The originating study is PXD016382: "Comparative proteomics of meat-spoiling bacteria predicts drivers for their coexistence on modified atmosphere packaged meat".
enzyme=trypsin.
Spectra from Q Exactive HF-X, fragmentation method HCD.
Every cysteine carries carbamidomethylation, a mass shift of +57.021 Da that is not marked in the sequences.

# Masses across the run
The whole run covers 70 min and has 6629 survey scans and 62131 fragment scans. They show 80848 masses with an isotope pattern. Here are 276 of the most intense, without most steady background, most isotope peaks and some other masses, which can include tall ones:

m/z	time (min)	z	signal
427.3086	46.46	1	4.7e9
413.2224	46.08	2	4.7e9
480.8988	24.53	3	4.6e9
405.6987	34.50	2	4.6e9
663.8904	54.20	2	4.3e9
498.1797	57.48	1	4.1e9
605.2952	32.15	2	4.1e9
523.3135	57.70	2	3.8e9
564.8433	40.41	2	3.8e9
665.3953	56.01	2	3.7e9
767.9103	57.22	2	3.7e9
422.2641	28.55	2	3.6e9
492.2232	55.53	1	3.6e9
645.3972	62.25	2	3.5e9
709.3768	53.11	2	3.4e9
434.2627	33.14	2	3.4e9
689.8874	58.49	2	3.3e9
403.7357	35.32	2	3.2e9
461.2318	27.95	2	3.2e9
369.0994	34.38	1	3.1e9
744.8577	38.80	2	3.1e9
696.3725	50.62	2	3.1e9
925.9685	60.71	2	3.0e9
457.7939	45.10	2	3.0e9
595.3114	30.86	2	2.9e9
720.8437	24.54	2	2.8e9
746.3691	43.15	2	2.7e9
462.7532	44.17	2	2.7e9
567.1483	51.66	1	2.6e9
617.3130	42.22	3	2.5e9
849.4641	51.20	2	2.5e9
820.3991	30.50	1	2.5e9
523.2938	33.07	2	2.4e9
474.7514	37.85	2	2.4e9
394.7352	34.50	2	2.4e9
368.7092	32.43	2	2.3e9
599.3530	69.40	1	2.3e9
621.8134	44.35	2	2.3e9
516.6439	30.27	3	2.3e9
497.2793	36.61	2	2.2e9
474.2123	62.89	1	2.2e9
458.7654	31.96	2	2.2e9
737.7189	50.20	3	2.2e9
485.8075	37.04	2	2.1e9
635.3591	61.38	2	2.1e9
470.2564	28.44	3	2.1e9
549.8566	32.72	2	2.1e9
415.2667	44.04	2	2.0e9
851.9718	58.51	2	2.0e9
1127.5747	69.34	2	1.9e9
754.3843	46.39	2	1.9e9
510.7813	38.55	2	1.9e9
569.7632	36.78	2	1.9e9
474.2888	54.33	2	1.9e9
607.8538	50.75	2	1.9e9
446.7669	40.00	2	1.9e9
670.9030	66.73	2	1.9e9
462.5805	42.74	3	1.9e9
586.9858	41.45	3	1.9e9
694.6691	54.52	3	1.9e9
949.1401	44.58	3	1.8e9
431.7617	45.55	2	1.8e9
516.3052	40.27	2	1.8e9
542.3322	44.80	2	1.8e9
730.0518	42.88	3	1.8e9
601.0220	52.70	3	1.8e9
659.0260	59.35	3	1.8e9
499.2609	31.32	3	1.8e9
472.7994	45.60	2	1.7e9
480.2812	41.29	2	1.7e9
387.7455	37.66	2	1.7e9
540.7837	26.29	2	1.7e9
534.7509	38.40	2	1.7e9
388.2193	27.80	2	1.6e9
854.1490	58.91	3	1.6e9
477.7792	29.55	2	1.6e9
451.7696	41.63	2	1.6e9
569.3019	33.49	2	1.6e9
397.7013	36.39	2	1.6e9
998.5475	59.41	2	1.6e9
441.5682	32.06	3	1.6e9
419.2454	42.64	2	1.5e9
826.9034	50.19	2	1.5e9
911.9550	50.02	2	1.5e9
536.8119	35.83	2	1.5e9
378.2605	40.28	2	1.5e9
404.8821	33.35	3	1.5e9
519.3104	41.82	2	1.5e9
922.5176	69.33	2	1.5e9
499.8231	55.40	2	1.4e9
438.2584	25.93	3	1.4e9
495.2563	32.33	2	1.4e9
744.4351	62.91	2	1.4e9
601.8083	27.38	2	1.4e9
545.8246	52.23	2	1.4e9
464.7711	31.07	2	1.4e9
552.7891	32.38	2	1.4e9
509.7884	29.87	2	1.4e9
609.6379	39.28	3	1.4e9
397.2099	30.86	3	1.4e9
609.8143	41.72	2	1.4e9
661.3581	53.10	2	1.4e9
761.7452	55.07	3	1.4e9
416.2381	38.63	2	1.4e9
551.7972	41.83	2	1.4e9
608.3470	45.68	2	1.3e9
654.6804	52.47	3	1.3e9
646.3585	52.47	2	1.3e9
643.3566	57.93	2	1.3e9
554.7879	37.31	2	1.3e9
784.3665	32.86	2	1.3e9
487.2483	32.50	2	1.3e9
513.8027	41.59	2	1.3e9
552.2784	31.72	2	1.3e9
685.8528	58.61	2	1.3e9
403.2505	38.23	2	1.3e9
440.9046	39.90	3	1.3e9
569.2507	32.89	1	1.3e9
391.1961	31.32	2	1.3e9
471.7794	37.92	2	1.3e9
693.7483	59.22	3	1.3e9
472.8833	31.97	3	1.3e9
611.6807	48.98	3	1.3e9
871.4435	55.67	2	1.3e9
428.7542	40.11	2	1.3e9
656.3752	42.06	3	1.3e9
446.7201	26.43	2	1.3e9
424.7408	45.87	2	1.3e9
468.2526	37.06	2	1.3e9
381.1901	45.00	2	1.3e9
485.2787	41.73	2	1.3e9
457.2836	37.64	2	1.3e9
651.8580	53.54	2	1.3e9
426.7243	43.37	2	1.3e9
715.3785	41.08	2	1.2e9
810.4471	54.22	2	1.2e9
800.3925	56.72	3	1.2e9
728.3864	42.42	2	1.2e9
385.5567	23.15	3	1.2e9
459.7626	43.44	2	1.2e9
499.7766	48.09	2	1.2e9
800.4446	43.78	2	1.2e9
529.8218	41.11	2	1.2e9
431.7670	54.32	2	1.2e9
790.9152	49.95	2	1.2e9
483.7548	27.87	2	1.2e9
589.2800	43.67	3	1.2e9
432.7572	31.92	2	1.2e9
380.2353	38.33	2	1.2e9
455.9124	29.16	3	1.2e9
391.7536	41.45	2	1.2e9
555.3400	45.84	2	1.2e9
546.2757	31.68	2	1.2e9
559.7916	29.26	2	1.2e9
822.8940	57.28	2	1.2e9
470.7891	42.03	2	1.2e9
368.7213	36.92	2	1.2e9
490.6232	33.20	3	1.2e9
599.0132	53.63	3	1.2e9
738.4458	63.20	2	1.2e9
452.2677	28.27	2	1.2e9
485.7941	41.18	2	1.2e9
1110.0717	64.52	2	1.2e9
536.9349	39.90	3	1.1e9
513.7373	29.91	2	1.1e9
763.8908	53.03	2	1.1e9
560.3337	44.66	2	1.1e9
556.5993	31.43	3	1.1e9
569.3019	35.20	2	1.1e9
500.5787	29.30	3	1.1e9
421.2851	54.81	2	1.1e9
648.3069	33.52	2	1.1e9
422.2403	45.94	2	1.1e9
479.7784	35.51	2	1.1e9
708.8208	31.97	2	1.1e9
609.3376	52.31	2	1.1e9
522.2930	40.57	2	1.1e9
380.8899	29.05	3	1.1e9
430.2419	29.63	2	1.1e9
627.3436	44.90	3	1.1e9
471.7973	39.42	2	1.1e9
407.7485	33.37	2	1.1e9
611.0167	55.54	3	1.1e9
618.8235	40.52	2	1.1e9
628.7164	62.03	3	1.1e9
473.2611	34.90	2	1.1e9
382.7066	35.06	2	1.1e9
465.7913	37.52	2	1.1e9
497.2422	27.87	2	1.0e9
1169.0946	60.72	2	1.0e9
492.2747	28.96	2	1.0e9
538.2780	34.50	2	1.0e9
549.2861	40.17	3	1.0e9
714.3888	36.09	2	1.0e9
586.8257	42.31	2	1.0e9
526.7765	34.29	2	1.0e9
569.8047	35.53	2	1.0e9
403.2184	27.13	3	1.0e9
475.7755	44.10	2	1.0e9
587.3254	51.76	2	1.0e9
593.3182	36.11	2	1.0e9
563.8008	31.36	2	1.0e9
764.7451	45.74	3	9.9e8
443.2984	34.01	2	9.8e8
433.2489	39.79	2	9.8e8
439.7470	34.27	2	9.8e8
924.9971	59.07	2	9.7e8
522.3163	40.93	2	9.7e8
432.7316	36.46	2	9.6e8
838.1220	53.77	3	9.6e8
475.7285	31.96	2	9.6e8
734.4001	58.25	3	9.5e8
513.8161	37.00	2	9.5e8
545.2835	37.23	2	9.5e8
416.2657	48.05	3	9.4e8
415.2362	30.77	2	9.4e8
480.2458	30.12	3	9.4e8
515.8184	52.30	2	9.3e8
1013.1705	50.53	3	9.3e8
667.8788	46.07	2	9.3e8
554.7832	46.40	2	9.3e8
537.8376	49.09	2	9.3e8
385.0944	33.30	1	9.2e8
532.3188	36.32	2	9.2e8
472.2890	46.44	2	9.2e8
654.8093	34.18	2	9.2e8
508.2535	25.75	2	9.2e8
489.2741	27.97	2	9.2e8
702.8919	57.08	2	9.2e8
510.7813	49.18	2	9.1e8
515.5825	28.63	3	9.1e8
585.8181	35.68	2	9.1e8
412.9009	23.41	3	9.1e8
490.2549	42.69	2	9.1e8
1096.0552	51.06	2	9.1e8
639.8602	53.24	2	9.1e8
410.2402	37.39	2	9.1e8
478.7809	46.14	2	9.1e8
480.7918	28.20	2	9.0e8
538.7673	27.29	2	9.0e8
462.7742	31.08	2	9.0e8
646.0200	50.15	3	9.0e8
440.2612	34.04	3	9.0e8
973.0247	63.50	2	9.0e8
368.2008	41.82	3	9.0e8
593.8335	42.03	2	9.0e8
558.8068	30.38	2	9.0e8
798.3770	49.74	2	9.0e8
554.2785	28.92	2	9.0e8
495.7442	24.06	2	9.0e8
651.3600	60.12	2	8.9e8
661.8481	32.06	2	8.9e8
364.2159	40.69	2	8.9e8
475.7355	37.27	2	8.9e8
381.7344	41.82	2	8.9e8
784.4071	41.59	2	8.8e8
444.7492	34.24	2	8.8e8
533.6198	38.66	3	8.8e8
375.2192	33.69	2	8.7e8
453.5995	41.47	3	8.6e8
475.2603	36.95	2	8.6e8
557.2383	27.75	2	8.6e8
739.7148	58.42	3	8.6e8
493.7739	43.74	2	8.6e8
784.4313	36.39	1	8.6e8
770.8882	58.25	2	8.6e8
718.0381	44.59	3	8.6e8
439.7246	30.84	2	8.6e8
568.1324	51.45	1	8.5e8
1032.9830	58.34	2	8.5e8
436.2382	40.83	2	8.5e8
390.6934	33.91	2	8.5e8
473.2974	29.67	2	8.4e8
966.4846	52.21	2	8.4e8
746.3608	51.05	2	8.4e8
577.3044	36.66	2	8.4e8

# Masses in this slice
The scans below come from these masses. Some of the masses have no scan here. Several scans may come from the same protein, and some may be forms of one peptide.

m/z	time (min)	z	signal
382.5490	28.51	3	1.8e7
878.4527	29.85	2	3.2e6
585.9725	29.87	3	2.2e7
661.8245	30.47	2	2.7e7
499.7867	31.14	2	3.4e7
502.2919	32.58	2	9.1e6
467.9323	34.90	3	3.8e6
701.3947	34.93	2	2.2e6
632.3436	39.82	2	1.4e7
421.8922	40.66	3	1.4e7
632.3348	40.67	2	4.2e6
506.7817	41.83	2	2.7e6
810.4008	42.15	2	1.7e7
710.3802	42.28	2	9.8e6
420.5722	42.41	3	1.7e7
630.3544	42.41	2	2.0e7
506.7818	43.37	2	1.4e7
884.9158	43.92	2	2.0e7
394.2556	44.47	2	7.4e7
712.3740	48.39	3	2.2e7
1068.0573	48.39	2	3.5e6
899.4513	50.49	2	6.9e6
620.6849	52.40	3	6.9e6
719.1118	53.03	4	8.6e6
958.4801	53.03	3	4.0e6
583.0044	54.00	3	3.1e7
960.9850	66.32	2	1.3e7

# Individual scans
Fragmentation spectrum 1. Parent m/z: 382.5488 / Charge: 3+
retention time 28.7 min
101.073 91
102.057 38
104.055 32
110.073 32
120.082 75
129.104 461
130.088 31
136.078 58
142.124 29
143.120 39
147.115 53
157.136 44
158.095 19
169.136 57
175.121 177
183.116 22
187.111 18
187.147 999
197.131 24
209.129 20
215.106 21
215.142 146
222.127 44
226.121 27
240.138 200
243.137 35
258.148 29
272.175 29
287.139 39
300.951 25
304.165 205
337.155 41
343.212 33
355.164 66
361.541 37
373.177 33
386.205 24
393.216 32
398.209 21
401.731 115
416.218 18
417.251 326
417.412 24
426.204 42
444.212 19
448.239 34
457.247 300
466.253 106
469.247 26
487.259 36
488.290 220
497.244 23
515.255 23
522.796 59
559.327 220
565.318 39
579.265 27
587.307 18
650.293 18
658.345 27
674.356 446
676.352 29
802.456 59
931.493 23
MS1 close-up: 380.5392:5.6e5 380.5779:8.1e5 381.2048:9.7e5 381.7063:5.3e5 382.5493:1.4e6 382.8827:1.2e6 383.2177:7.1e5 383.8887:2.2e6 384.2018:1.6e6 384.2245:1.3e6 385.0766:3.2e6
Match: TIEKDAALER 0.99
From: ATP-dependent Clp protease ATP-binding subunit (RAK27_07460, A0AAW9K242)
Explained peaks: E immonium at 102.057; y1-NH3 at 158.095; y1 at 175.121; a2 at 187.147; b2-H2O at 197.131; y3 2+ at 209.129; b2 at 215.142; internal-EK-H2O at 240.138; internal-IE at 243.137; internal-EK at 258.148; y2-NH3 at 287.139; y2 at 304.165; internal-EKD-H2O at 355.164; internal-EKD at 373.177; y7-NH3 2+ at 393.216; y7 2+ at 401.731; y3 at 417.251; internal-EKDA at 444.212; y8-H2O 2+ at 457.247; y8 2+ at 466.253; y4 at 488.290; y9 2+ at 522.796; y5 at 559.327; b5 at 587.307; b6 at 658.345; y6 at 674.356; y7 at 802.456; y8 at 931.493

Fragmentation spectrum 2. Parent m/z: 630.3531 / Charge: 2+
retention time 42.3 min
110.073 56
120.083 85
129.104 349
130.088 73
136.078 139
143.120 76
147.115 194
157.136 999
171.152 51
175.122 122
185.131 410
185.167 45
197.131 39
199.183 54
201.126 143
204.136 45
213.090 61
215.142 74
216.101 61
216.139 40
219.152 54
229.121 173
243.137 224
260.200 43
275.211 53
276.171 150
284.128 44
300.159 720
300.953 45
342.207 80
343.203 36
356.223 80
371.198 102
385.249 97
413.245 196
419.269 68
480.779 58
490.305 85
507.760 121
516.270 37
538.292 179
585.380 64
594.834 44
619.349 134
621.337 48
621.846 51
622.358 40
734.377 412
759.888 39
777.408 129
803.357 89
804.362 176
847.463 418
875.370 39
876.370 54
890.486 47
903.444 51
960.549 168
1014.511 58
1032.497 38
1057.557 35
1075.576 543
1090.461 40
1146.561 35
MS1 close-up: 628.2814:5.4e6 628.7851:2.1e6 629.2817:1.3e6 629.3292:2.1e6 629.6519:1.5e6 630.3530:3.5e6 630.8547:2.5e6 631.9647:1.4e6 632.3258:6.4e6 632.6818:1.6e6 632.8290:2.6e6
Match: AIDLLDEAGSKK 0.99
From: ATP-dependent Clp protease ATP-binding subunit (RAK27_07460, A0AAW9K242)
Explained peaks: y1-H2O at 129.104; y1-NH3 at 130.088; y1 at 147.115; a2 at 157.136; b2 at 185.131; internal-ID-CO at 201.126; internal-AGS at 216.101; internal-SK at 216.139; internal-ID at 229.121; y2 at 275.211; b3 at 300.159; internal-IDL at 342.207; a4 at 385.249; b4 at 413.245; y4 at 419.269; y9 2+ at 480.779; y5 at 490.305; y10 2+ at 538.292; y11 2+ at 594.834; y6 at 619.349; precursor-NH3 2+ at 621.846; y7 at 734.377; y8 at 847.463; y9 at 960.549; y10-H2O at 1057.557; y10 at 1075.576

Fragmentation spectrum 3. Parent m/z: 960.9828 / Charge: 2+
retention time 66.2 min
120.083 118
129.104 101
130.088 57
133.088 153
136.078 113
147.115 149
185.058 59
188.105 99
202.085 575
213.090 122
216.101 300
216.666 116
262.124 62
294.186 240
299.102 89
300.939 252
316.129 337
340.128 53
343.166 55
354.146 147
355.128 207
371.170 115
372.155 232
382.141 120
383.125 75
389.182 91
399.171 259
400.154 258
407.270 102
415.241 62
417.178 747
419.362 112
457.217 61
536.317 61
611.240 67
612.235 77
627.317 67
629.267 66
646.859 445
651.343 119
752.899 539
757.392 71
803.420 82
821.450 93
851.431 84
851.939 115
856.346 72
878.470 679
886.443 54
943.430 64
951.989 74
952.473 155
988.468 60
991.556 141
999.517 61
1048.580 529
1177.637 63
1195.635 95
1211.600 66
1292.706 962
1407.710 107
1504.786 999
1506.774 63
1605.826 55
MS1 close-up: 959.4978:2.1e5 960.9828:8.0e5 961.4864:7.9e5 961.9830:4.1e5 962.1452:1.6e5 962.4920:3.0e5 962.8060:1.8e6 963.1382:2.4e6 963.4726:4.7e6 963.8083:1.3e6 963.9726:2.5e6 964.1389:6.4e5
Match: SNNTPDPFGLGGLDELFK 0.99
From: ATP-dependent Clp protease ATP-binding subunit (RAK27_07460, A0AAW9K242)
Explained peaks: F immonium at 120.083; y1-H2O at 129.104; y1-NH3 at 130.088; y1 at 147.115; b2-NH3 at 185.058; internal-NT-CO at 188.105; b2 at 202.085; internal-PD at 213.090; internal-NT at 216.101; y2 at 294.186; b3-NH3 at 299.102; b3 at 316.129; internal-GGLD at 343.166; a4 at 389.182; b4-H2O at 399.171; b4-NH3 at 400.154; y3 at 407.270; internal-PFGL at 415.241; b4 at 417.178; internal-PDPF at 457.217; y4 at 536.317; b6-NH3 at 612.235; internal-PDPFGL at 627.317; b6 at 629.267; y12 2+ at 646.859; y5 at 651.343; y14 2+ at 752.899; y15 2+ at 803.420; y7 at 821.450; y16-H2O 2+ at 851.431; y16-NH3 2+ at 851.939; y8 at 878.470; precursor-H2O 2+ at 951.989; precursor-NH3 2+ at 952.473; y9 at 991.556; y10 at 1048.580; y11-H2O at 1177.637; y12 at 1292.706; y14 at 1504.786; y15 at 1605.826

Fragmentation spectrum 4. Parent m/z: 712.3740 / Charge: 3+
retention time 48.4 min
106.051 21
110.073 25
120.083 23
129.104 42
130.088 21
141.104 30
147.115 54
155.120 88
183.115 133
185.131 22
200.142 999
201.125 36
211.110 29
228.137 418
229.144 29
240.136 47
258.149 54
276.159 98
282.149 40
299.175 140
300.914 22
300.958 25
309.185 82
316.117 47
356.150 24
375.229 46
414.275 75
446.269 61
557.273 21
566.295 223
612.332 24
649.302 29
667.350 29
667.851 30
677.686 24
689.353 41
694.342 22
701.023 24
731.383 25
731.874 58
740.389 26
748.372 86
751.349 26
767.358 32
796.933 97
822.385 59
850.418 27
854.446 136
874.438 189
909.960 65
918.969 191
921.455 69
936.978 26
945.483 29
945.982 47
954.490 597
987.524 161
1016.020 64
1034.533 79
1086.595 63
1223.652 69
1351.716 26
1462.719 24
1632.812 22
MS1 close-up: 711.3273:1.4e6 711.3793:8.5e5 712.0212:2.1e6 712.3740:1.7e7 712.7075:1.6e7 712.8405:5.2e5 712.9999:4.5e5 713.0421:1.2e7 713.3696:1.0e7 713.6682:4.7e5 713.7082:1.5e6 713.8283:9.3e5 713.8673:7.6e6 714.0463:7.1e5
Match: NLAEDLQQHVIGQNEAVEK 0.99
From: ATP-dependent Clp protease ATP-binding subunit (RAK27_07460, A0AAW9K242)
Explained peaks: H immonium at 110.073; y1-H2O at 129.104; y1-NH3 at 130.088; y1 at 147.115; internal-LA at 185.131; a2 at 200.142; b2-NH3 at 211.110; b2 at 228.137; y2-H2O at 258.149; y2 at 276.159; b3-NH3 at 282.149; b3 at 299.175; internal-AED at 316.117; y3 at 375.229; y4 at 446.269; y11 2+ at 612.332; y12-H2O 2+ at 667.350; y12-NH3 2+ at 667.851; y6 at 689.353; y13-H2O 2+ at 731.383; y13-NH3 2+ at 731.874; y13 2+ at 740.389; y14 2+ at 796.933; y15 2+ at 854.446; y8 at 874.438; y16-H2O 2+ at 909.960; y16 2+ at 918.969; y17-H2O 2+ at 945.483; y17-NH3 2+ at 945.982; y17 2+ at 954.490; y9 at 987.524; y10 at 1086.595; y11 at 1223.652; y12 at 1351.716

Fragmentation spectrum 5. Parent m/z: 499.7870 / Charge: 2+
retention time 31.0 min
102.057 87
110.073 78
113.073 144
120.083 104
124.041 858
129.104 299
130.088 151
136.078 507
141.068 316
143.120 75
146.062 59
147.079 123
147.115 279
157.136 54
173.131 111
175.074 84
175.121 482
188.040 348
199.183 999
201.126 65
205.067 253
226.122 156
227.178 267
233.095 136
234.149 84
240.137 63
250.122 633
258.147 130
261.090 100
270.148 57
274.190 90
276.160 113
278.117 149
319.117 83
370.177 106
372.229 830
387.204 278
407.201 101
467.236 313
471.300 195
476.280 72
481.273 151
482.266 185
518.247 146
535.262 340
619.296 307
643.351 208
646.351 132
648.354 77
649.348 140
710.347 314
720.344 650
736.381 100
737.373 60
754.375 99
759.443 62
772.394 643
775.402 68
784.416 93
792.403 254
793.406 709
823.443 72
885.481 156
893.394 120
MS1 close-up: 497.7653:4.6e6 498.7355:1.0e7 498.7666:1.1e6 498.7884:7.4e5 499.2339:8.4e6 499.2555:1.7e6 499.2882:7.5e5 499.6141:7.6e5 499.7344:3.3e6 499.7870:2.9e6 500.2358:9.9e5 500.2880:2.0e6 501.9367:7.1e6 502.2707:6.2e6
Match: IIEGDVPQK 0.99
From: ATP-dependent Clp protease ATP-binding subunit (RAK27_07460, A0AAW9K242)
Explained peaks: E immonium at 102.057; y1-H2O at 129.104; y1-NH3 at 130.088; y1 at 147.115; a2 at 199.183; b2 at 227.178; y2-NH3 at 258.147; y3 at 372.229; y4 at 471.300; y6 at 643.351; y7 at 772.394; y8 at 885.481

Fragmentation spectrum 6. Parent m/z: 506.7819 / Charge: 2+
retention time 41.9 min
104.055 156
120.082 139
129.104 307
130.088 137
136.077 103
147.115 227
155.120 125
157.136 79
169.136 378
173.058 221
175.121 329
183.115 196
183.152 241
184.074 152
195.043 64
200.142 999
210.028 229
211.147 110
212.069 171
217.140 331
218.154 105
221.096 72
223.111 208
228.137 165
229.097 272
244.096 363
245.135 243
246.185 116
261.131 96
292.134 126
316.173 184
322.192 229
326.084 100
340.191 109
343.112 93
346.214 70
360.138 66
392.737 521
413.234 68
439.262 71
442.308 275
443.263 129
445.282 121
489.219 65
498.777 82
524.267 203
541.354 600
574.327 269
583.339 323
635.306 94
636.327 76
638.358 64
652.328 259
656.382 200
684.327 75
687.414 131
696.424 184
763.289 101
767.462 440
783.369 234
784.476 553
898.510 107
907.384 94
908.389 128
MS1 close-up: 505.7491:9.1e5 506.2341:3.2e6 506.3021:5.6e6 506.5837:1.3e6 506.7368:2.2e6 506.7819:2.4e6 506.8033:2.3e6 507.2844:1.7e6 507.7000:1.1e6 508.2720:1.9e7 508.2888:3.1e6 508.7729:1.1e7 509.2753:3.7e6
Match: N(+0.98)GAIDPVIGR 0.75; else anything else 0.25
From: ATP-dependent Clp protease ATP-binding subunit (RAK27_07460, A0AAW9K242), if the peptide is right
Explained peaks: b2 at 173.058; y1 at 175.121; b3 at 244.096; y5 at 541.354; y6 at 656.382

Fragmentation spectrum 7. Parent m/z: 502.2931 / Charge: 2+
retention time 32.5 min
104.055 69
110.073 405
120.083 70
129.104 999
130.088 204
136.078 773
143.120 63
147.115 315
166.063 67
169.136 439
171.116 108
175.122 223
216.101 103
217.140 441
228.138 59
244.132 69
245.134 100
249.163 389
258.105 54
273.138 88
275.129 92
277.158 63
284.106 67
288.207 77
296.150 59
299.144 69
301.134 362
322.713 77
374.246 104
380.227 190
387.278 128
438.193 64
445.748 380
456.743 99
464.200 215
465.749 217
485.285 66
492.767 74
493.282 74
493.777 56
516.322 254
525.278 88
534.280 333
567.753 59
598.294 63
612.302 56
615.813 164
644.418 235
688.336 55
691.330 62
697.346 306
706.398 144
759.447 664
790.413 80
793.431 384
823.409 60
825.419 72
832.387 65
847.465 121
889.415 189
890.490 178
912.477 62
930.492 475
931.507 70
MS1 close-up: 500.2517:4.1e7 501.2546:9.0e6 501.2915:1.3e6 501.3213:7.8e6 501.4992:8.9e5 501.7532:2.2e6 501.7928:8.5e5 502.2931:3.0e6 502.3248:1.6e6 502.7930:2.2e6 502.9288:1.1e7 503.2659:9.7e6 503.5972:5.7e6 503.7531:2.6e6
Match: LMDKEVIR 0.99
From: ATP-dependent Clp protease ATP-binding subunit (RAK27_07460, A0AAW9K242)
Explained peaks: M immonium at 104.055; y1 at 175.122; a2 at 217.140; b2 at 245.134; y2 at 288.207; y5 2+ at 322.713; y6 2+ at 380.227; y3 at 387.278; y7 2+ at 445.748; precursor-H2O 2+ at 493.282; precursor-NH3 2+ at 493.777; y4 at 516.322; y5 at 644.418; y6 at 759.447; y7 at 890.490
Likely interfering peptide: IYYHHSGFQGGLK [z=3] - y1 at 147.115; b2 at 277.158; y4 at 374.246; y7 at 706.398; y8 at 793.431; y9 at 930.492

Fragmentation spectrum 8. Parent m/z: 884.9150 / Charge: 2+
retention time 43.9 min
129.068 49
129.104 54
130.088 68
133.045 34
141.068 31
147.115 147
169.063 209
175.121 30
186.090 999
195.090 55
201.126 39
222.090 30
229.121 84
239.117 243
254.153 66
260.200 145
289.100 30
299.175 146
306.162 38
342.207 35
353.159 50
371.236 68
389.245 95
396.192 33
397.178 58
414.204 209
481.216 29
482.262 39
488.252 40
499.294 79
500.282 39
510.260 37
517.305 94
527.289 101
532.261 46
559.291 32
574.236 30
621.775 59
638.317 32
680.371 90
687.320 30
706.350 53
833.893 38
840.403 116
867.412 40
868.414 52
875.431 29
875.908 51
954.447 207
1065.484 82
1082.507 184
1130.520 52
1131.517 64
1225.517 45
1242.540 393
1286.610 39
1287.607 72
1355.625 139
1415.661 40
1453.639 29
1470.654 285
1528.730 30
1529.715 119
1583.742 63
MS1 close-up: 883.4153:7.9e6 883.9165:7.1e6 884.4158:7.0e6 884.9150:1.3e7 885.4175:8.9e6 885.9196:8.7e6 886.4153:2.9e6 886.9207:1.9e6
Match: GQIDLCQNCYQELK 0.99
From: ATP-dependent Clp protease ATP-binding subunit (RAK27_07460, A0AAW9K242)
Explained peaks: y1-H2O at 129.104; y1-NH3 at 130.088; C(cam) immonium at 133.045; y1 at 147.115; b2-NH3 at 169.063; b2 at 186.090; internal-ID-CO at 201.126; internal-ID at 229.121; y2 at 260.200; internal-CQ at 289.100; b3 at 299.175; internal-IDL at 342.207; y3-H2O at 371.236; y3 at 389.245; b4-H2O at 396.192; b4-NH3 at 397.178; b4 at 414.204; y4-H2O at 499.294; y4-NH3 at 500.282; b5-NH3 at 510.260; y4 at 517.305; b5 at 527.289; y9 2+ at 621.775; y5 at 680.371; b6 at 687.320; y6 at 840.403; precursor-H2O 2+ at 875.908; y7 at 954.447; y8-NH3 at 1065.484; y8 at 1082.507; y9-NH3 at 1225.517; y9 at 1242.540; y10 at 1355.625; y11-NH3 at 1453.639; y11 at 1470.654; y12 at 1583.742

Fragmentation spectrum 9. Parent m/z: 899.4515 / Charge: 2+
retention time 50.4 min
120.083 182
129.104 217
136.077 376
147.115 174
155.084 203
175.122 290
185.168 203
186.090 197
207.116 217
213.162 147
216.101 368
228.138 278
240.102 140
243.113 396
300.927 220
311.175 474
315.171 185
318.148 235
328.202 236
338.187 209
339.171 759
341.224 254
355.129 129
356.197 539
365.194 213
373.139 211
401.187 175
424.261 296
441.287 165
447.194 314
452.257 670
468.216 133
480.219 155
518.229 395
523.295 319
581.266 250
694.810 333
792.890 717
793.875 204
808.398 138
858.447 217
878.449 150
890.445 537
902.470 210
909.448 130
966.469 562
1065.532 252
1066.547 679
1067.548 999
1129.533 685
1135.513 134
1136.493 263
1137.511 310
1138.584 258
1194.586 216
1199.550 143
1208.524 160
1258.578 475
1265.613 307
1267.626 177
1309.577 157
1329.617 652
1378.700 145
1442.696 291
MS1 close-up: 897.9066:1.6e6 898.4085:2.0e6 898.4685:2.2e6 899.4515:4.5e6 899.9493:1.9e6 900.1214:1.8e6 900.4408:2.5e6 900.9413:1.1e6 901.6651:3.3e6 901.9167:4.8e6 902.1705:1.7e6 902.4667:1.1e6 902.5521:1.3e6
Match: QGGLLAEYGTNLTDM(+15.99)AK 0.99
From: ATP-dependent Clp protease ATP-binding subunit (RAK27_07460, A0AAW9K242)
Explained peaks: y1-H2O at 129.104; Y immonium at 136.077; y1 at 147.115; b2 at 186.090; internal-GGL at 228.138; b3 at 243.113; a4 at 328.202; b4-H2O at 338.187; b4-NH3 at 339.171; internal-GGLL at 341.224; b4 at 356.197; y3 at 365.194; b5-NH3 at 452.257; y4 at 480.219; b6-NH3 at 523.295; y5 at 581.266; y7 at 808.398; precursor-H2O 2+ at 890.445; y9-CH4SO at 902.470; y8 at 909.448; y9 at 966.469; y10-CH4SO at 1065.532; y10 at 1129.533; y11-CH4SO at 1194.586; y11 at 1258.578; y12-CH4SO at 1265.613; y12 at 1329.617; y13-CH4SO at 1378.700; y13 at 1442.696

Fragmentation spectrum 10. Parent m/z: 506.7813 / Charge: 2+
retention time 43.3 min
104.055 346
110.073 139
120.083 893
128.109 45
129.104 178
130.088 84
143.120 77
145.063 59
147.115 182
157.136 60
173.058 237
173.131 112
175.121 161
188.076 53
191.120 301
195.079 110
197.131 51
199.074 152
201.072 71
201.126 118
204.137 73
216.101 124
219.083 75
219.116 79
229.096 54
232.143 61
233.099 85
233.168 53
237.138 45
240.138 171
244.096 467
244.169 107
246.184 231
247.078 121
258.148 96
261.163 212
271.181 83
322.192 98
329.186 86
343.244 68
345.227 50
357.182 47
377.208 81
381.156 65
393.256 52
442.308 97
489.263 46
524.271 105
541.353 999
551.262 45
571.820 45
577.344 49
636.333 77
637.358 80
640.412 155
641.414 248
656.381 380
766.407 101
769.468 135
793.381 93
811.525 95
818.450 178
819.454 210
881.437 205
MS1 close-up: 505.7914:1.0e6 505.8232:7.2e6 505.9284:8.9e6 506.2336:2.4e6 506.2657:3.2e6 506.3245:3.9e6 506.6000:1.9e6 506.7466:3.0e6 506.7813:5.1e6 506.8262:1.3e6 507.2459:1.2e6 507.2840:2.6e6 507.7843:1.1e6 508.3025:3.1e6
Match: N(+0.98)GAIDPVIGR 0.98
From: ATP-dependent Clp protease ATP-binding subunit (RAK27_07460, A0AAW9K242)
Explained peaks: a2 at 145.063; b2 at 173.058; y1 at 175.121; a3 at 216.101; y2 at 232.143; b3 at 244.096; y5 2+ at 271.181; a4 at 329.186; y3 at 345.227; b4 at 357.182; y5 at 541.353; y6 at 656.381; y7 at 769.468

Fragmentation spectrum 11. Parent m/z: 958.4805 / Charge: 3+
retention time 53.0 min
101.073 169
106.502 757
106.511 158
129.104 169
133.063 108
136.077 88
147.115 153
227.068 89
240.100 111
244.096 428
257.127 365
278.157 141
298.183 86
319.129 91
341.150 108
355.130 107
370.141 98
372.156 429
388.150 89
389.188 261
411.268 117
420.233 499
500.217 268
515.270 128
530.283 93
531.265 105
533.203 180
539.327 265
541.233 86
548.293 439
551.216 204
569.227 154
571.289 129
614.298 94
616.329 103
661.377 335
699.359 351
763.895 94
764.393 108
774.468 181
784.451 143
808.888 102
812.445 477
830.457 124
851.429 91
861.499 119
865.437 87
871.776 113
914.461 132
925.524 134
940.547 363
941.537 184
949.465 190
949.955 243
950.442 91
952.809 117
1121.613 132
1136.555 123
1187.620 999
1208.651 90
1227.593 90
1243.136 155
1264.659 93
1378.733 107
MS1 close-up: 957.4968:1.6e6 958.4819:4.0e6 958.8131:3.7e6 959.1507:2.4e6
Match: DQQQPDTEKPIVTEKDMEQIIEMK 0.90
From: ATP-dependent Clp protease ATP-binding subunit (RAK27_07460, A0AAW9K242)
Explained peaks: Q immonium at 101.073; y1-H2O at 129.104; y1 at 147.115; b2-NH3 at 227.068; b2 at 244.096; y2 at 278.157; internal-QPD at 341.150; b3-NH3 at 355.130; b3 at 372.156; y3-H2O at 389.188; internal-PIVT at 411.268; b4 at 500.217; precursor-NH3 3+ at 952.809; y9 at 1136.555; y20 2+ at 1187.620; y21-NH3 2+ at 1243.136; y10 at 1264.659

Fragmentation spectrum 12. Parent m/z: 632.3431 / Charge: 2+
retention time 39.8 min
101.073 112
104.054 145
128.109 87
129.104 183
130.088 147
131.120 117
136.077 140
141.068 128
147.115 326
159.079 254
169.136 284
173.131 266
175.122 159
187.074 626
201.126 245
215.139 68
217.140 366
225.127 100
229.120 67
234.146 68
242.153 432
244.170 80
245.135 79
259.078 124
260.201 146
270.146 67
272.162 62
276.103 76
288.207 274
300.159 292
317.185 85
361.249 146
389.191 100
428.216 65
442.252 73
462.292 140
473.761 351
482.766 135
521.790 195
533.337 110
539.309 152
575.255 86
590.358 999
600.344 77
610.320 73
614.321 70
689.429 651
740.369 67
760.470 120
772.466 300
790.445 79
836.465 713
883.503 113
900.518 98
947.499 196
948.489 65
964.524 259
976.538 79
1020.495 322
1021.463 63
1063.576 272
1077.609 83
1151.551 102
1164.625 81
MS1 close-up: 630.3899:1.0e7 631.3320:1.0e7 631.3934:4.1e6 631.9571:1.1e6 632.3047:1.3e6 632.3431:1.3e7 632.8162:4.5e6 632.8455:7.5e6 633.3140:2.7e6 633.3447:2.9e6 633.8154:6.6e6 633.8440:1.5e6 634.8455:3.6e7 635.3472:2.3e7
Match: GELQM(+15.99)VGATTLK 0.99
From: ATP-dependent Clp protease ATP-binding subunit (RAK27_07460, A0AAW9K242)
Explained peaks: Q immonium at 101.073; M immonium at 104.054; y1-H2O at 129.104; y1-NH3 at 130.088; y1 at 147.115; a2 at 159.079; b2 at 187.074; internal-TL at 215.139; internal-LQ at 242.153; y2 at 260.201; a3 at 272.162; internal-QM(+15.99) at 276.103; b3 at 300.159; y3 at 361.249; internal-LQM(+15.99) at 389.191; b4 at 428.216; y9-H2O 2+ at 473.761; y9 2+ at 482.766; y5 at 533.337; y10 2+ at 539.309; b5 at 575.255; y6 at 590.358; precursor-CH4SO 2+ at 600.344; y7 at 689.429; y8-CH4SO at 772.466; y8 at 836.465; y9-NH3 at 947.499; y9 at 964.524; y10 at 1077.609
Likely interfering peptide: VTSSETIQALSK [z=2] - b2 at 201.126; y2 at 234.146; y7 at 760.470; y9 at 976.538; y10 at 1063.576; y11 at 1164.625

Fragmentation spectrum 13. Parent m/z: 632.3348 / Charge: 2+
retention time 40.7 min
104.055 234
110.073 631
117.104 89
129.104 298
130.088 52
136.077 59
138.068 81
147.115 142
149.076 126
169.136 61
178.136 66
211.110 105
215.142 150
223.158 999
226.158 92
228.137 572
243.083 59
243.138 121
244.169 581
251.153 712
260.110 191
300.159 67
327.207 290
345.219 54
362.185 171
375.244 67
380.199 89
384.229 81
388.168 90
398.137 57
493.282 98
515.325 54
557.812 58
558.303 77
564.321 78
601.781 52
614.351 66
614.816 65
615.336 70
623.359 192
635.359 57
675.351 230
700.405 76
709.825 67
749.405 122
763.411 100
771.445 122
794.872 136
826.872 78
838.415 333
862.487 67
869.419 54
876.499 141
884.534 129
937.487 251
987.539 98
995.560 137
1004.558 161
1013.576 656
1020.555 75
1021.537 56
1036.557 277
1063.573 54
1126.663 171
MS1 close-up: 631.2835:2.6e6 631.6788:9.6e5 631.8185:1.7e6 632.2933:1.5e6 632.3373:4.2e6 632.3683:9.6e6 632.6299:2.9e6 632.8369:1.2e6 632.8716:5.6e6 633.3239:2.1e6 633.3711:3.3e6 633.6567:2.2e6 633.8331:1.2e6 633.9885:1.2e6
Match: MQQLMDELKK 0.90
From: ATP-dependent Clp protease ATP-binding subunit (RAK27_07460, A0AAW9K242)
Explained peaks: M immonium at 104.055; y1-H2O at 129.104; y1-NH3 at 130.088; y1 at 147.115; b2-NH3 at 243.083; b2 at 260.110; b3 at 388.168; y9-H2O 2+ at 557.812; y9-NH3 2+ at 558.303; y6 at 763.411; y7 at 876.499; y8-NH3 at 987.539; y8 at 1004.558
Likely interfering peptide: HIELAANIGTPK [z=2] - y2 at 244.169; b2 at 251.153; y3 at 345.219; b3 at 380.199; b4 at 493.282; y5 at 515.325; b5 at 564.321; b6 at 635.359; y7 at 700.405; b7 at 749.405; y8 at 771.445; b8 at 862.487; y9 at 884.534; y10 at 1013.576; b10 at 1020.555; y11 at 1126.663

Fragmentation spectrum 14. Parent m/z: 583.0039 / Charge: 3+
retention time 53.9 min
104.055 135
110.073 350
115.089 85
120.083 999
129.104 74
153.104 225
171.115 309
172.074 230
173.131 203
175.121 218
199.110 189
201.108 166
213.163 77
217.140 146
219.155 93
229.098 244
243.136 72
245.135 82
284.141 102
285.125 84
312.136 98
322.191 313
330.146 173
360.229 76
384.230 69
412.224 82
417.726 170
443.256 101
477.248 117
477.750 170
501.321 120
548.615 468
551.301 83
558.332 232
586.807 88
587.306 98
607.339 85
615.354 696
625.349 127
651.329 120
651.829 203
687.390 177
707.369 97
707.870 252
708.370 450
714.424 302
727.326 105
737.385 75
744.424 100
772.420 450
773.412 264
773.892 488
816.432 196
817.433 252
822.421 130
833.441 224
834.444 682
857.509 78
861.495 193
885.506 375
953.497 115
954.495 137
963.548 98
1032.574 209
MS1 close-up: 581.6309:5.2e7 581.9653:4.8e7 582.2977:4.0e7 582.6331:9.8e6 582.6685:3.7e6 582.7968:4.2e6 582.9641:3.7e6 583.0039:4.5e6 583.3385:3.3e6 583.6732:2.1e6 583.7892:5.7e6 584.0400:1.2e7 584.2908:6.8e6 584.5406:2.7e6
Match: NRPIGSFLFVGPTGVGK as its M+1 isotope 0.90
From: ATP-dependent Clp protease ATP-binding subunit (RAK27_07460, A0AAW9K242)
Explained peaks: F immonium at 120.083; y1-H2O at 129.104; y4 at 360.229; internal-PTGVG at 412.224; b8 2+ at 443.256; y6 at 558.332; b6-H2O at 607.339; y7 at 615.354; b6 at 625.349; y8 at 714.424; a7 at 744.424; b7 at 772.420; a8 at 857.509; y9 at 861.495; b8 at 885.506; b9 at 1032.574

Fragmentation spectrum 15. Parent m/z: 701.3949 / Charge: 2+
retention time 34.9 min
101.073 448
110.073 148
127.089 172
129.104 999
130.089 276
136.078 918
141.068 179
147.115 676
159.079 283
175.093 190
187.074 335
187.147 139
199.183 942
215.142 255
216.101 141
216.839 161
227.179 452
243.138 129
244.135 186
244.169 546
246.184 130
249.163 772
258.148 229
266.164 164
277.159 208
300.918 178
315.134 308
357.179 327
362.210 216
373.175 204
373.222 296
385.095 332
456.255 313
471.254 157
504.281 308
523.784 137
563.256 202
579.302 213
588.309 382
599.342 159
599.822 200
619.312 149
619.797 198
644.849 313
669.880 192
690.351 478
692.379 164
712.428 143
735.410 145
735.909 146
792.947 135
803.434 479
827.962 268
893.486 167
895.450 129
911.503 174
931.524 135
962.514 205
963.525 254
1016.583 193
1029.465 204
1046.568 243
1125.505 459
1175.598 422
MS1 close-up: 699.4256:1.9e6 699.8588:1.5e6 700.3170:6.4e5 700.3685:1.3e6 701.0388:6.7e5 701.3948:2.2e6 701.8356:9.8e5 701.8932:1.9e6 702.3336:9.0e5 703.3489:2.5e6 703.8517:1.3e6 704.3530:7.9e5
Match: IIEDKIADAASQK 0.99
From: ATP-dependent Clp protease ATP-binding subunit (RAK27_07460, A0AAW9K242)
Explained peaks: Q immonium at 101.073; y1-H2O at 129.104; y1-NH3 at 130.089; y1 at 147.115; a2 at 199.183; b2 at 227.179; y2-NH3 at 258.148; y3 at 362.210; internal-EDK at 373.175; b4 at 471.254; y5 at 504.281; y10 2+ at 523.784; y11-H2O 2+ at 579.302; y11 2+ at 588.309; b5 at 599.342; y6 at 619.312; y12 2+ at 644.849; y7 at 690.351; precursor-H2O 2+ at 692.379; b6 at 712.428; y8 at 803.434; y9 at 931.524; y10 at 1046.568; y11 at 1175.598

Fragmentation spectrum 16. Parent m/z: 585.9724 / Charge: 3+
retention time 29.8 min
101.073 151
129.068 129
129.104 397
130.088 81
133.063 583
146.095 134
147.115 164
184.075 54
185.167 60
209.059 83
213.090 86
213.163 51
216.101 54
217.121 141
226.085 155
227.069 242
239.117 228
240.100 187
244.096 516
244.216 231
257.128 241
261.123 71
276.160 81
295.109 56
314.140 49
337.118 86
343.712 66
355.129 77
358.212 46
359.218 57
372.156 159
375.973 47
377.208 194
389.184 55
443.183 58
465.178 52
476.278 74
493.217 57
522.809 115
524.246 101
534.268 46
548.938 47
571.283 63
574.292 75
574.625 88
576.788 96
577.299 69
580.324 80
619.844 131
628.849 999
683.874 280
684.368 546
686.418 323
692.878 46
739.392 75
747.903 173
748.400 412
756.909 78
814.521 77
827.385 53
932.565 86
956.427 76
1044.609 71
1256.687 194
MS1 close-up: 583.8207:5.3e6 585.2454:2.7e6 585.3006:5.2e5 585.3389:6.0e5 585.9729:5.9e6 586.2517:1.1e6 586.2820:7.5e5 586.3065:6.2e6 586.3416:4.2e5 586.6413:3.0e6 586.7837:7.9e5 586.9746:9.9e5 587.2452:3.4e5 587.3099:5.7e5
Relative to scan 11, the neutral mass is about 1117.52 Da lighter. Shared peaks include that scan's b2, b3 and y1. Moved by the same mass, divided by the ion's charge: that scan's y20 2+ to 628.849 (y11 2+ here).
Match: DQQQPDTEKPIVTEK 0.99
From: ATP-dependent Clp protease ATP-binding subunit (RAK27_07460, A0AAW9K242)
Explained peaks: Q immonium at 101.073; y1-H2O at 129.104; y1-NH3 at 130.088; y1 at 147.115; internal-IV-CO at 185.167; internal-PD at 213.090; internal-IV at 213.163; a2 at 216.101; b2-H2O at 226.085; b2-NH3 at 227.069; b2 at 244.096; internal-QQ at 257.128; y2 at 276.160; internal-PDT at 314.140; y6 2+ at 343.712; b3-NH3 at 355.129; b3 at 372.156; y3 at 377.208; internal-PDTE at 443.183; y4 at 476.278; y9 2+ at 522.809; internal-PDTEK at 571.283; y10 2+ at 580.324; y11-H2O 2+ at 619.844; y11 2+ at 628.849; y12-H2O 2+ at 683.874; y12-NH3 2+ at 684.368; y6 at 686.418; y12 2+ at 692.878; y13-H2O 2+ at 747.903; y13-NH3 2+ at 748.400; y13 2+ at 756.909; y7 at 814.521; y9 at 1044.609; y11 at 1256.687

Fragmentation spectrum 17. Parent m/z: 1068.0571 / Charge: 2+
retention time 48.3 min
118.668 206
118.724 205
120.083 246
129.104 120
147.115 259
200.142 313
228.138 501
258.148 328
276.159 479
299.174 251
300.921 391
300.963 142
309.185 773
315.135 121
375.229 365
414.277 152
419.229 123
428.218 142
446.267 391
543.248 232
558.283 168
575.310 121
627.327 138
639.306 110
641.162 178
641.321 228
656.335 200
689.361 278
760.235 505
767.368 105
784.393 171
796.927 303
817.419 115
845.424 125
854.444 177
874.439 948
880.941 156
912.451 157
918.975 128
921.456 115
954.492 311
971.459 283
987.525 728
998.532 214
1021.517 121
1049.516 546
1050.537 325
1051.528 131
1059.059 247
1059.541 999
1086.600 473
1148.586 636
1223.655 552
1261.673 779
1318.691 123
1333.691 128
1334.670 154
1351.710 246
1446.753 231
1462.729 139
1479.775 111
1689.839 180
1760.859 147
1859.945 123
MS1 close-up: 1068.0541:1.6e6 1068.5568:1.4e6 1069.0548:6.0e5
The same neutral mass as scan 4, at another charge and at about the same time. Shared peaks include scan 4's y9, y10, y11, y12, y14 2+, y15 2+, y16 2+ and y17 2+.
Match: NLAEDLQQHVIGQNEAVEK 0.99
From: ATP-dependent Clp protease ATP-binding subunit (RAK27_07460, A0AAW9K242)
Explained peaks: y1-H2O at 129.104; y1 at 147.115; a2 at 200.142; b2 at 228.138; y2-H2O at 258.148; y2 at 276.159; b3 at 299.174; internal-NEA at 315.135; y3 at 375.229; b4 at 428.218; y4 at 446.267; b5 at 543.248; y5-NH3 at 558.283; y5 at 575.310; b6-NH3 at 639.306; b6 at 656.335; y6 at 689.361; b7-NH3 at 767.368; b7 at 784.393; y14 2+ at 796.927; y7 at 817.419; b15 2+ at 845.424; y15 2+ at 854.444; y8 at 874.439; b16 2+ at 880.941; b8 at 912.451; y16 2+ at 918.975; y17 2+ at 954.492; y9 at 987.525; a9 at 1021.517; b9 at 1049.516; precursor-H2O 2+ at 1059.059; precursor-NH3 2+ at 1059.541; y10 at 1086.600; b10 at 1148.586; y11 at 1223.655; b11 at 1261.673; b12 at 1318.691; y12-H2O at 1333.691; y12 at 1351.710; b13 at 1446.753; y13 at 1479.775; b15 at 1689.839; b17 at 1859.945

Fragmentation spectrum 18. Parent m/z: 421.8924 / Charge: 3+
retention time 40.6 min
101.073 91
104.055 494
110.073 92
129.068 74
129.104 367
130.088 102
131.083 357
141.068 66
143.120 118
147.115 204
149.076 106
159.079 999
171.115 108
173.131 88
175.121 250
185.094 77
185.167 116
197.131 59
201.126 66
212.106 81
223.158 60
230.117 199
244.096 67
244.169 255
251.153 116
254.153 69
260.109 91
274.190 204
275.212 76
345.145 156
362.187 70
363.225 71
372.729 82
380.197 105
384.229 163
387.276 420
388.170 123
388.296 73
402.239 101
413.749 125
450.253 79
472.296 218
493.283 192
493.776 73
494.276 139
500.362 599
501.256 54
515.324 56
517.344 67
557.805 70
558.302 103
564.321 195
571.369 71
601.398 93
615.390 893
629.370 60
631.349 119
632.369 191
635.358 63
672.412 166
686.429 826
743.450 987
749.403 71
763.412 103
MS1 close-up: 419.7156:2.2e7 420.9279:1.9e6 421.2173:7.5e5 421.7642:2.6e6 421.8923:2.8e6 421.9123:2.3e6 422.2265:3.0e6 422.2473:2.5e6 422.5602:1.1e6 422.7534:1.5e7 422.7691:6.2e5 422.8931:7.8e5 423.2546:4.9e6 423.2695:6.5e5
Same neutral mass as scan 13, at another charge and at about the same time. Recurring here: scan 13's b2, b3, y1 and y6.
Match: MQQLMDELKK 0.99
From: ATP-dependent Clp protease ATP-binding subunit (RAK27_07460, A0AAW9K242)
Explained peaks: Q immonium at 101.073; M immonium at 104.055; y1-H2O at 129.104; y1-NH3 at 130.088; y1 at 147.115; b2 at 260.109; y2 at 275.212; b3 at 388.170; y3 at 388.296; y8-H2O 2+ at 493.776; b4 at 501.256; y4 at 517.344; y9-H2O 2+ at 557.805; y9-NH3 2+ at 558.302; y5 at 632.369; y6 at 763.412
Likely interfering peptide: HIELAANIGTPK [z=3] - y2 at 244.169; b2 at 251.153; b3 at 380.197; y4 at 402.239; b4 at 493.283; y5 at 515.324; b5 at 564.321; y6 at 629.370; b6 at 635.358; b7 at 749.403

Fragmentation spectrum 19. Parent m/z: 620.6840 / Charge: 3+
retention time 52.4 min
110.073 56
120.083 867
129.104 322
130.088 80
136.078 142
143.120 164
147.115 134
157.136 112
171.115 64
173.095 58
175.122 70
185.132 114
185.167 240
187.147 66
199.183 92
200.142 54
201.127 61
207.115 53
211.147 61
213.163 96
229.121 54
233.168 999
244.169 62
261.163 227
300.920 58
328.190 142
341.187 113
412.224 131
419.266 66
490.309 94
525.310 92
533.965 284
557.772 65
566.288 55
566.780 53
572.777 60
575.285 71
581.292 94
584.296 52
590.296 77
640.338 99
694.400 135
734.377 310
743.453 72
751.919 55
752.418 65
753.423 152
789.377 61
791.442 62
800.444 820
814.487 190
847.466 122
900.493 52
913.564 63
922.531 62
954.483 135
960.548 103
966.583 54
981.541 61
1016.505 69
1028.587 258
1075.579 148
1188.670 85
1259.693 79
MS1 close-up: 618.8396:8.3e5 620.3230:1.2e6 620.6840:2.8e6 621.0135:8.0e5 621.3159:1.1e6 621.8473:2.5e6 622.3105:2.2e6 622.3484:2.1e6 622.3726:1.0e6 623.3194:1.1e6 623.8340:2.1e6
Compared with scan 2, this peptide measures about 600.34 Da heavier. The peaks in common include that scan's y1, y4, y5, y7, y8, y9 and y10. Shifted by that mass: that scan's b3 to 900.493 (b8 here).
Match: FLPDKAIDLLDEAGSKK 0.99
From: ATP-dependent Clp protease ATP-binding subunit (RAK27_07460, A0AAW9K242)
Explained peaks: F immonium at 120.083; y1-H2O at 129.104; y1-NH3 at 130.088; y1 at 147.115; internal-AI-CO at 157.136; internal-AI at 185.132; internal-KA at 200.142; internal-ID-CO at 201.127; internal-LP at 211.147; internal-ID at 229.121; a2 at 233.168; b2 at 261.163; internal-PDK at 341.187; internal-PDKA at 412.224; y4 at 419.266; y5 at 490.309; internal-PDKAI at 525.310; y15 3+ at 533.965; internal-PDKAID at 640.338; y13 2+ at 694.400; y7 at 734.377; y14 2+ at 751.919; y14 2+ isotope at 752.418; y15-H2O 2+ at 791.442; y15 2+ at 800.444; y8 at 847.466; b8 at 900.493; y9 at 960.548; y10 at 1075.579; y11 at 1188.670; y12 at 1259.693

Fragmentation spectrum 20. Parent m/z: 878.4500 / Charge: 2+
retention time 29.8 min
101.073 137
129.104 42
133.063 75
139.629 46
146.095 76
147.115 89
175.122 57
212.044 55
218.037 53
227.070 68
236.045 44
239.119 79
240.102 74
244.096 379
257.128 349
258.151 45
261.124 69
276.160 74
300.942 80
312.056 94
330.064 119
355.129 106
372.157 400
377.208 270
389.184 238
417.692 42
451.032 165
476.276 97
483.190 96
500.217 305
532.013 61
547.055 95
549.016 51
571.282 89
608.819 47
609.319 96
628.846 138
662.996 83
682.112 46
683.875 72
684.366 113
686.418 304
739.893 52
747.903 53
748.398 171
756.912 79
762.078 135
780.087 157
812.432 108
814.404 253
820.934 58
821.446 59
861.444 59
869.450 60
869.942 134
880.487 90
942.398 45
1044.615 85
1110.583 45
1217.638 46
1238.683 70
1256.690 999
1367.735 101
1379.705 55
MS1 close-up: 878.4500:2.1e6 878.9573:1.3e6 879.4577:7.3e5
The same neutral mass as scan 16, in a different charge state and at about the same time. The peaks in common include scan 16's y2, y3, y4, y6, y9, y11, y11 2+ and y13 2+.
Match: DQQQPDTEKPIVTEK 0.99
From: ATP-dependent Clp protease ATP-binding subunit (RAK27_07460, A0AAW9K242)
Explained peaks: Q immonium at 101.073; y1-H2O at 129.104; y1 at 147.115; b2-NH3 at 227.070; b2 at 244.096; internal-QQ at 257.128; y2-H2O at 258.151; y2 at 276.160; b3-NH3 at 355.129; b3 at 372.157; y3 at 377.208; y4 at 476.276; b4-NH3 at 483.190; b4 at 500.217; internal-PDTEK at 571.282; y11 2+ at 628.846; y12-H2O 2+ at 683.875; y12-NH3 2+ at 684.366; y6 at 686.418; y13-H2O 2+ at 747.903; y13-NH3 2+ at 748.398; y13 2+ at 756.912; y14-NH3 2+ at 812.432; y14 2+ at 820.934; precursor-H2O 2+ at 869.450; precursor-NH3 2+ at 869.942; b8 at 942.398; y9 at 1044.615; y11-H2O at 1238.683; y11 at 1256.690; y12-NH3 at 1367.735; b12 at 1379.705

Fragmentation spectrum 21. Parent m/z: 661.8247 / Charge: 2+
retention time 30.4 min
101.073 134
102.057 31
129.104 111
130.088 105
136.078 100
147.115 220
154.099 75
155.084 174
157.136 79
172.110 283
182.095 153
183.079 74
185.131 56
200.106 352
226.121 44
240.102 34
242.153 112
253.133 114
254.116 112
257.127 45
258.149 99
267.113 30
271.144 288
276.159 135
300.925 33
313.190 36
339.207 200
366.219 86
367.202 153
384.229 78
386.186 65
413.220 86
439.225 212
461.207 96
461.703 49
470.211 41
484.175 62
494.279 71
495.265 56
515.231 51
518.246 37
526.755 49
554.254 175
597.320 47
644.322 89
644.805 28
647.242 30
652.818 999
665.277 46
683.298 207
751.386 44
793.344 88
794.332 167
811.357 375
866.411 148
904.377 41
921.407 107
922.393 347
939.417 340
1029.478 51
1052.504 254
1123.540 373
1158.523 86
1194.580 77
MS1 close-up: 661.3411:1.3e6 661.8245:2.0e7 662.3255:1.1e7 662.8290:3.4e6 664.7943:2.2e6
Match: QAALQQEDYEK 0.99
From: ATP-dependent Clp protease ATP-binding subunit (RAK27_07460, A0AAW9K242)
Explained peaks: a1 at 101.073; E immonium at 102.057; y1-H2O at 129.104; y1-NH3 at 130.088; Y immonium at 136.078; y1 at 147.115; internal-AL-CO at 157.136; a2 at 172.110; b2-H2O at 182.095; b2-NH3 at 183.079; internal-AL at 185.131; b2 at 200.106; internal-LQ at 242.153; b3-H2O at 253.133; b3-NH3 at 254.116; internal-QQ at 257.127; y2-H2O at 258.149; b3 at 271.144; y2 at 276.159; internal-ALQ at 313.190; b4-H2O at 366.219; b4-NH3 at 367.202; b4 at 384.229; y3 at 439.225; y7-H2O 2+ at 461.207; y7-NH3 2+ at 461.703; y7 2+ at 470.211; b5-H2O at 494.279; b5-NH3 at 495.265; y8-NH3 2+ at 518.246; y8 2+ at 526.755; y4 at 554.254; precursor-H2O 2+ at 652.818; y5 at 683.298; b7-H2O at 751.386; y6-H2O at 793.344; y6-NH3 at 794.332; y6 at 811.357; b8-H2O at 866.411; y7-H2O at 921.407; y7-NH3 at 922.393; y7 at 939.417; b9-H2O at 1029.478; y8 at 1052.504; y9 at 1123.540; b10-H2O at 1158.523; y10 at 1194.580

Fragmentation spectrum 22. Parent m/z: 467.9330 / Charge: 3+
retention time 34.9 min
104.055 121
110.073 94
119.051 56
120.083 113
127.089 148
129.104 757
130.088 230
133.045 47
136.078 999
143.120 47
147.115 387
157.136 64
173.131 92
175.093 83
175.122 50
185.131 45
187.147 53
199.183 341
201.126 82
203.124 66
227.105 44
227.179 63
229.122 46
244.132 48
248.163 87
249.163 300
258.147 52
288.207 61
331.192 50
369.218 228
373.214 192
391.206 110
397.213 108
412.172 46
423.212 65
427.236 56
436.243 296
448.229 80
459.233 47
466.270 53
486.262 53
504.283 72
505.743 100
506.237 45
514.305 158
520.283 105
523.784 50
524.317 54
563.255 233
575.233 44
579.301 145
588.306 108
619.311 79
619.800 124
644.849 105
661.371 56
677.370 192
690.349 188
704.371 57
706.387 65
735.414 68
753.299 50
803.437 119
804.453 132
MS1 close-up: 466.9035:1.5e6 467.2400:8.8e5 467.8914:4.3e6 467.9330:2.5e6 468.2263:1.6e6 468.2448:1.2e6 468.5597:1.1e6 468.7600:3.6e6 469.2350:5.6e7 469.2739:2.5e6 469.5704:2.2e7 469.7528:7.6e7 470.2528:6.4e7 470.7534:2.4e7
Same neutral mass as scan 15, at another charge and at about the same time. Shared peaks include that scan's y1, y5, y6, y7, y8, y10 2+, y11 2+ and y12 2+.
Match: IIEDKIADAASQK 0.99
From: ATP-dependent Clp protease ATP-binding subunit (RAK27_07460, A0AAW9K242)
Explained peaks: y1-H2O at 129.104; y1-NH3 at 130.088; y1 at 147.115; a2 at 199.183; b2 at 227.179; y5-NH3 2+ at 244.132; y2-NH3 at 258.147; y9 2+ at 466.270; internal-IEDK at 486.262; y5 at 504.283; y10 2+ at 523.784; y11-H2O 2+ at 579.301; y11 2+ at 588.306; y6 at 619.311; y12 2+ at 644.849; y7 at 690.349; y8 at 803.437

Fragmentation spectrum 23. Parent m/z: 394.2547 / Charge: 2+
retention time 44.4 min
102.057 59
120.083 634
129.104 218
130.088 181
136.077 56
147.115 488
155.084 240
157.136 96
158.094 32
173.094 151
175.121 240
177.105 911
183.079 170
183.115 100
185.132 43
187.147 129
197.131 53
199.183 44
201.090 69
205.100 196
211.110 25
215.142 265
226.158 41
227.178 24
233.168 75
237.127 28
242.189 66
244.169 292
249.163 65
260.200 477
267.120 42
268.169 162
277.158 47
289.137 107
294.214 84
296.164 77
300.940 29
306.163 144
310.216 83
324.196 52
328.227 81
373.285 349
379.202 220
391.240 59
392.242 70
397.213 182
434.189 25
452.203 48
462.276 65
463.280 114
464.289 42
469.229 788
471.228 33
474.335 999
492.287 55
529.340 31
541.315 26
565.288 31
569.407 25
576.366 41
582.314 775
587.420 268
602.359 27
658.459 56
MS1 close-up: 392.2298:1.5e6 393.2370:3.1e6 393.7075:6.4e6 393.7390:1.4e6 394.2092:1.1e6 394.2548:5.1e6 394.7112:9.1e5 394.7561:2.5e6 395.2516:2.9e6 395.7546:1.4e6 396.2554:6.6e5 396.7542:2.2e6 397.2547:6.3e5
Match: EAITILK 0.55; else EAITLLK 0.20; else EALTLIK 0.20
From: a variant or close relative of ATP-dependent Clp protease ATP-binding subunit (RAK27_07460, A0AAW9K242)
Explained peaks under the best match: a1 at 102.057; y1-H2O at 129.104; y1-NH3 at 130.088; y1 at 147.115; a2 at 173.094; b2-H2O at 183.079; b2 at 201.090; y2-H2O at 242.189; y2 at 260.200; y5 2+ at 294.214; b3-H2O at 296.164; internal-ITI-H2O at 310.216; internal-ITI at 328.227; y3 at 373.285; b4-H2O at 397.213; y4 at 474.335; y5-H2O at 569.407; y5 at 587.420; y6 at 658.459

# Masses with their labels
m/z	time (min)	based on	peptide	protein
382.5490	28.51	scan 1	TIEKDAALER	ATP-dependent Clp protease ATP-binding subunit (A0AAW9K242)
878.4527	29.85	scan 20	DQQQPDTEKPIVTEK	ATP-dependent Clp protease ATP-binding subunit (A0AAW9K242)
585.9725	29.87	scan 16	DQQQPDTEKPIVTEK	ATP-dependent Clp protease ATP-binding subunit (A0AAW9K242)
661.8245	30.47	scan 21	QAALQQEDYEK	ATP-dependent Clp protease ATP-binding subunit (A0AAW9K242)
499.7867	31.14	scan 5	IIEGDVPQK	ATP-dependent Clp protease ATP-binding subunit (A0AAW9K242)
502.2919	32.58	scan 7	LMDKEVIR	ATP-dependent Clp protease ATP-binding subunit (A0AAW9K242)
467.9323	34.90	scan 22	IIEDKIADAASQK	ATP-dependent Clp protease ATP-binding subunit (A0AAW9K242)
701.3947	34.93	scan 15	IIEDKIADAASQK	ATP-dependent Clp protease ATP-binding subunit (A0AAW9K242)
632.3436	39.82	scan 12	GELQM(+15.99)VGATTLK	ATP-dependent Clp protease ATP-binding subunit (A0AAW9K242)
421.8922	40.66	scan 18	MQQLMDELKK	ATP-dependent Clp protease ATP-binding subunit (A0AAW9K242)
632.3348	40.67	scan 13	MQQLMDELKK	ATP-dependent Clp protease ATP-binding subunit (A0AAW9K242)
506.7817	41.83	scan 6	N(+0.98)GAIDPVIGR (uncertain)	ATP-dependent Clp protease ATP-binding subunit (A0AAW9K242), if the peptide is right
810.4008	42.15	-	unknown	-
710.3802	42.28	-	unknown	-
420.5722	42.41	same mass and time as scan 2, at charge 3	AIDLLDEAGSKK	ATP-dependent Clp protease ATP-binding subunit (A0AAW9K242)
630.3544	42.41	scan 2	AIDLLDEAGSKK	ATP-dependent Clp protease ATP-binding subunit (A0AAW9K242)
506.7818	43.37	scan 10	N(+0.98)GAIDPVIGR	ATP-dependent Clp protease ATP-binding subunit (A0AAW9K242)
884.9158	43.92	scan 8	GQIDLCQNCYQELK	ATP-dependent Clp protease ATP-binding subunit (A0AAW9K242)
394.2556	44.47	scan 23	EAITILK (I or L uncertain)	a variant or close relative of ATP-dependent Clp protease ATP-binding subunit (A0AAW9K242)
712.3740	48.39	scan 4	NLAEDLQQHVIGQNEAVEK	ATP-dependent Clp protease ATP-binding subunit (A0AAW9K242)
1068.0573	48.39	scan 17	NLAEDLQQHVIGQNEAVEK	ATP-dependent Clp protease ATP-binding subunit (A0AAW9K242)
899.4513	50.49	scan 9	QGGLLAEYGTNLTDM(+15.99)AK	ATP-dependent Clp protease ATP-binding subunit (A0AAW9K242)
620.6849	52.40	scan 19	FLPDKAIDLLDEAGSKK	ATP-dependent Clp protease ATP-binding subunit (A0AAW9K242)
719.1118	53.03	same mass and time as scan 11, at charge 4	DQQQPDTEKPIVTEKDMEQIIEMK	ATP-dependent Clp protease ATP-binding subunit (A0AAW9K242)
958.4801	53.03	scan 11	DQQQPDTEKPIVTEKDMEQIIEMK	ATP-dependent Clp protease ATP-binding subunit (A0AAW9K242)
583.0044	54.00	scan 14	NRPIGSFLFVGPTGVGK as its M+1 isotope	ATP-dependent Clp protease ATP-binding subunit (A0AAW9K242)
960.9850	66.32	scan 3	SNNTPDPFGLGGLDELFK	ATP-dependent Clp protease ATP-binding subunit (A0AAW9K242)

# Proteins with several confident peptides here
- Scans 1, 2, 3, 4, 5, 7, 8, 9, 10, 11, 12, 13, 14, 15, 16, 17, 18, 19, 20, 21, 22 and 23: 18 peptides of ATP-dependent Clp protease ATP-binding subunit (RAK27_07460, A0AAW9K242) or of its close relatives. Scan 6 may belong here too.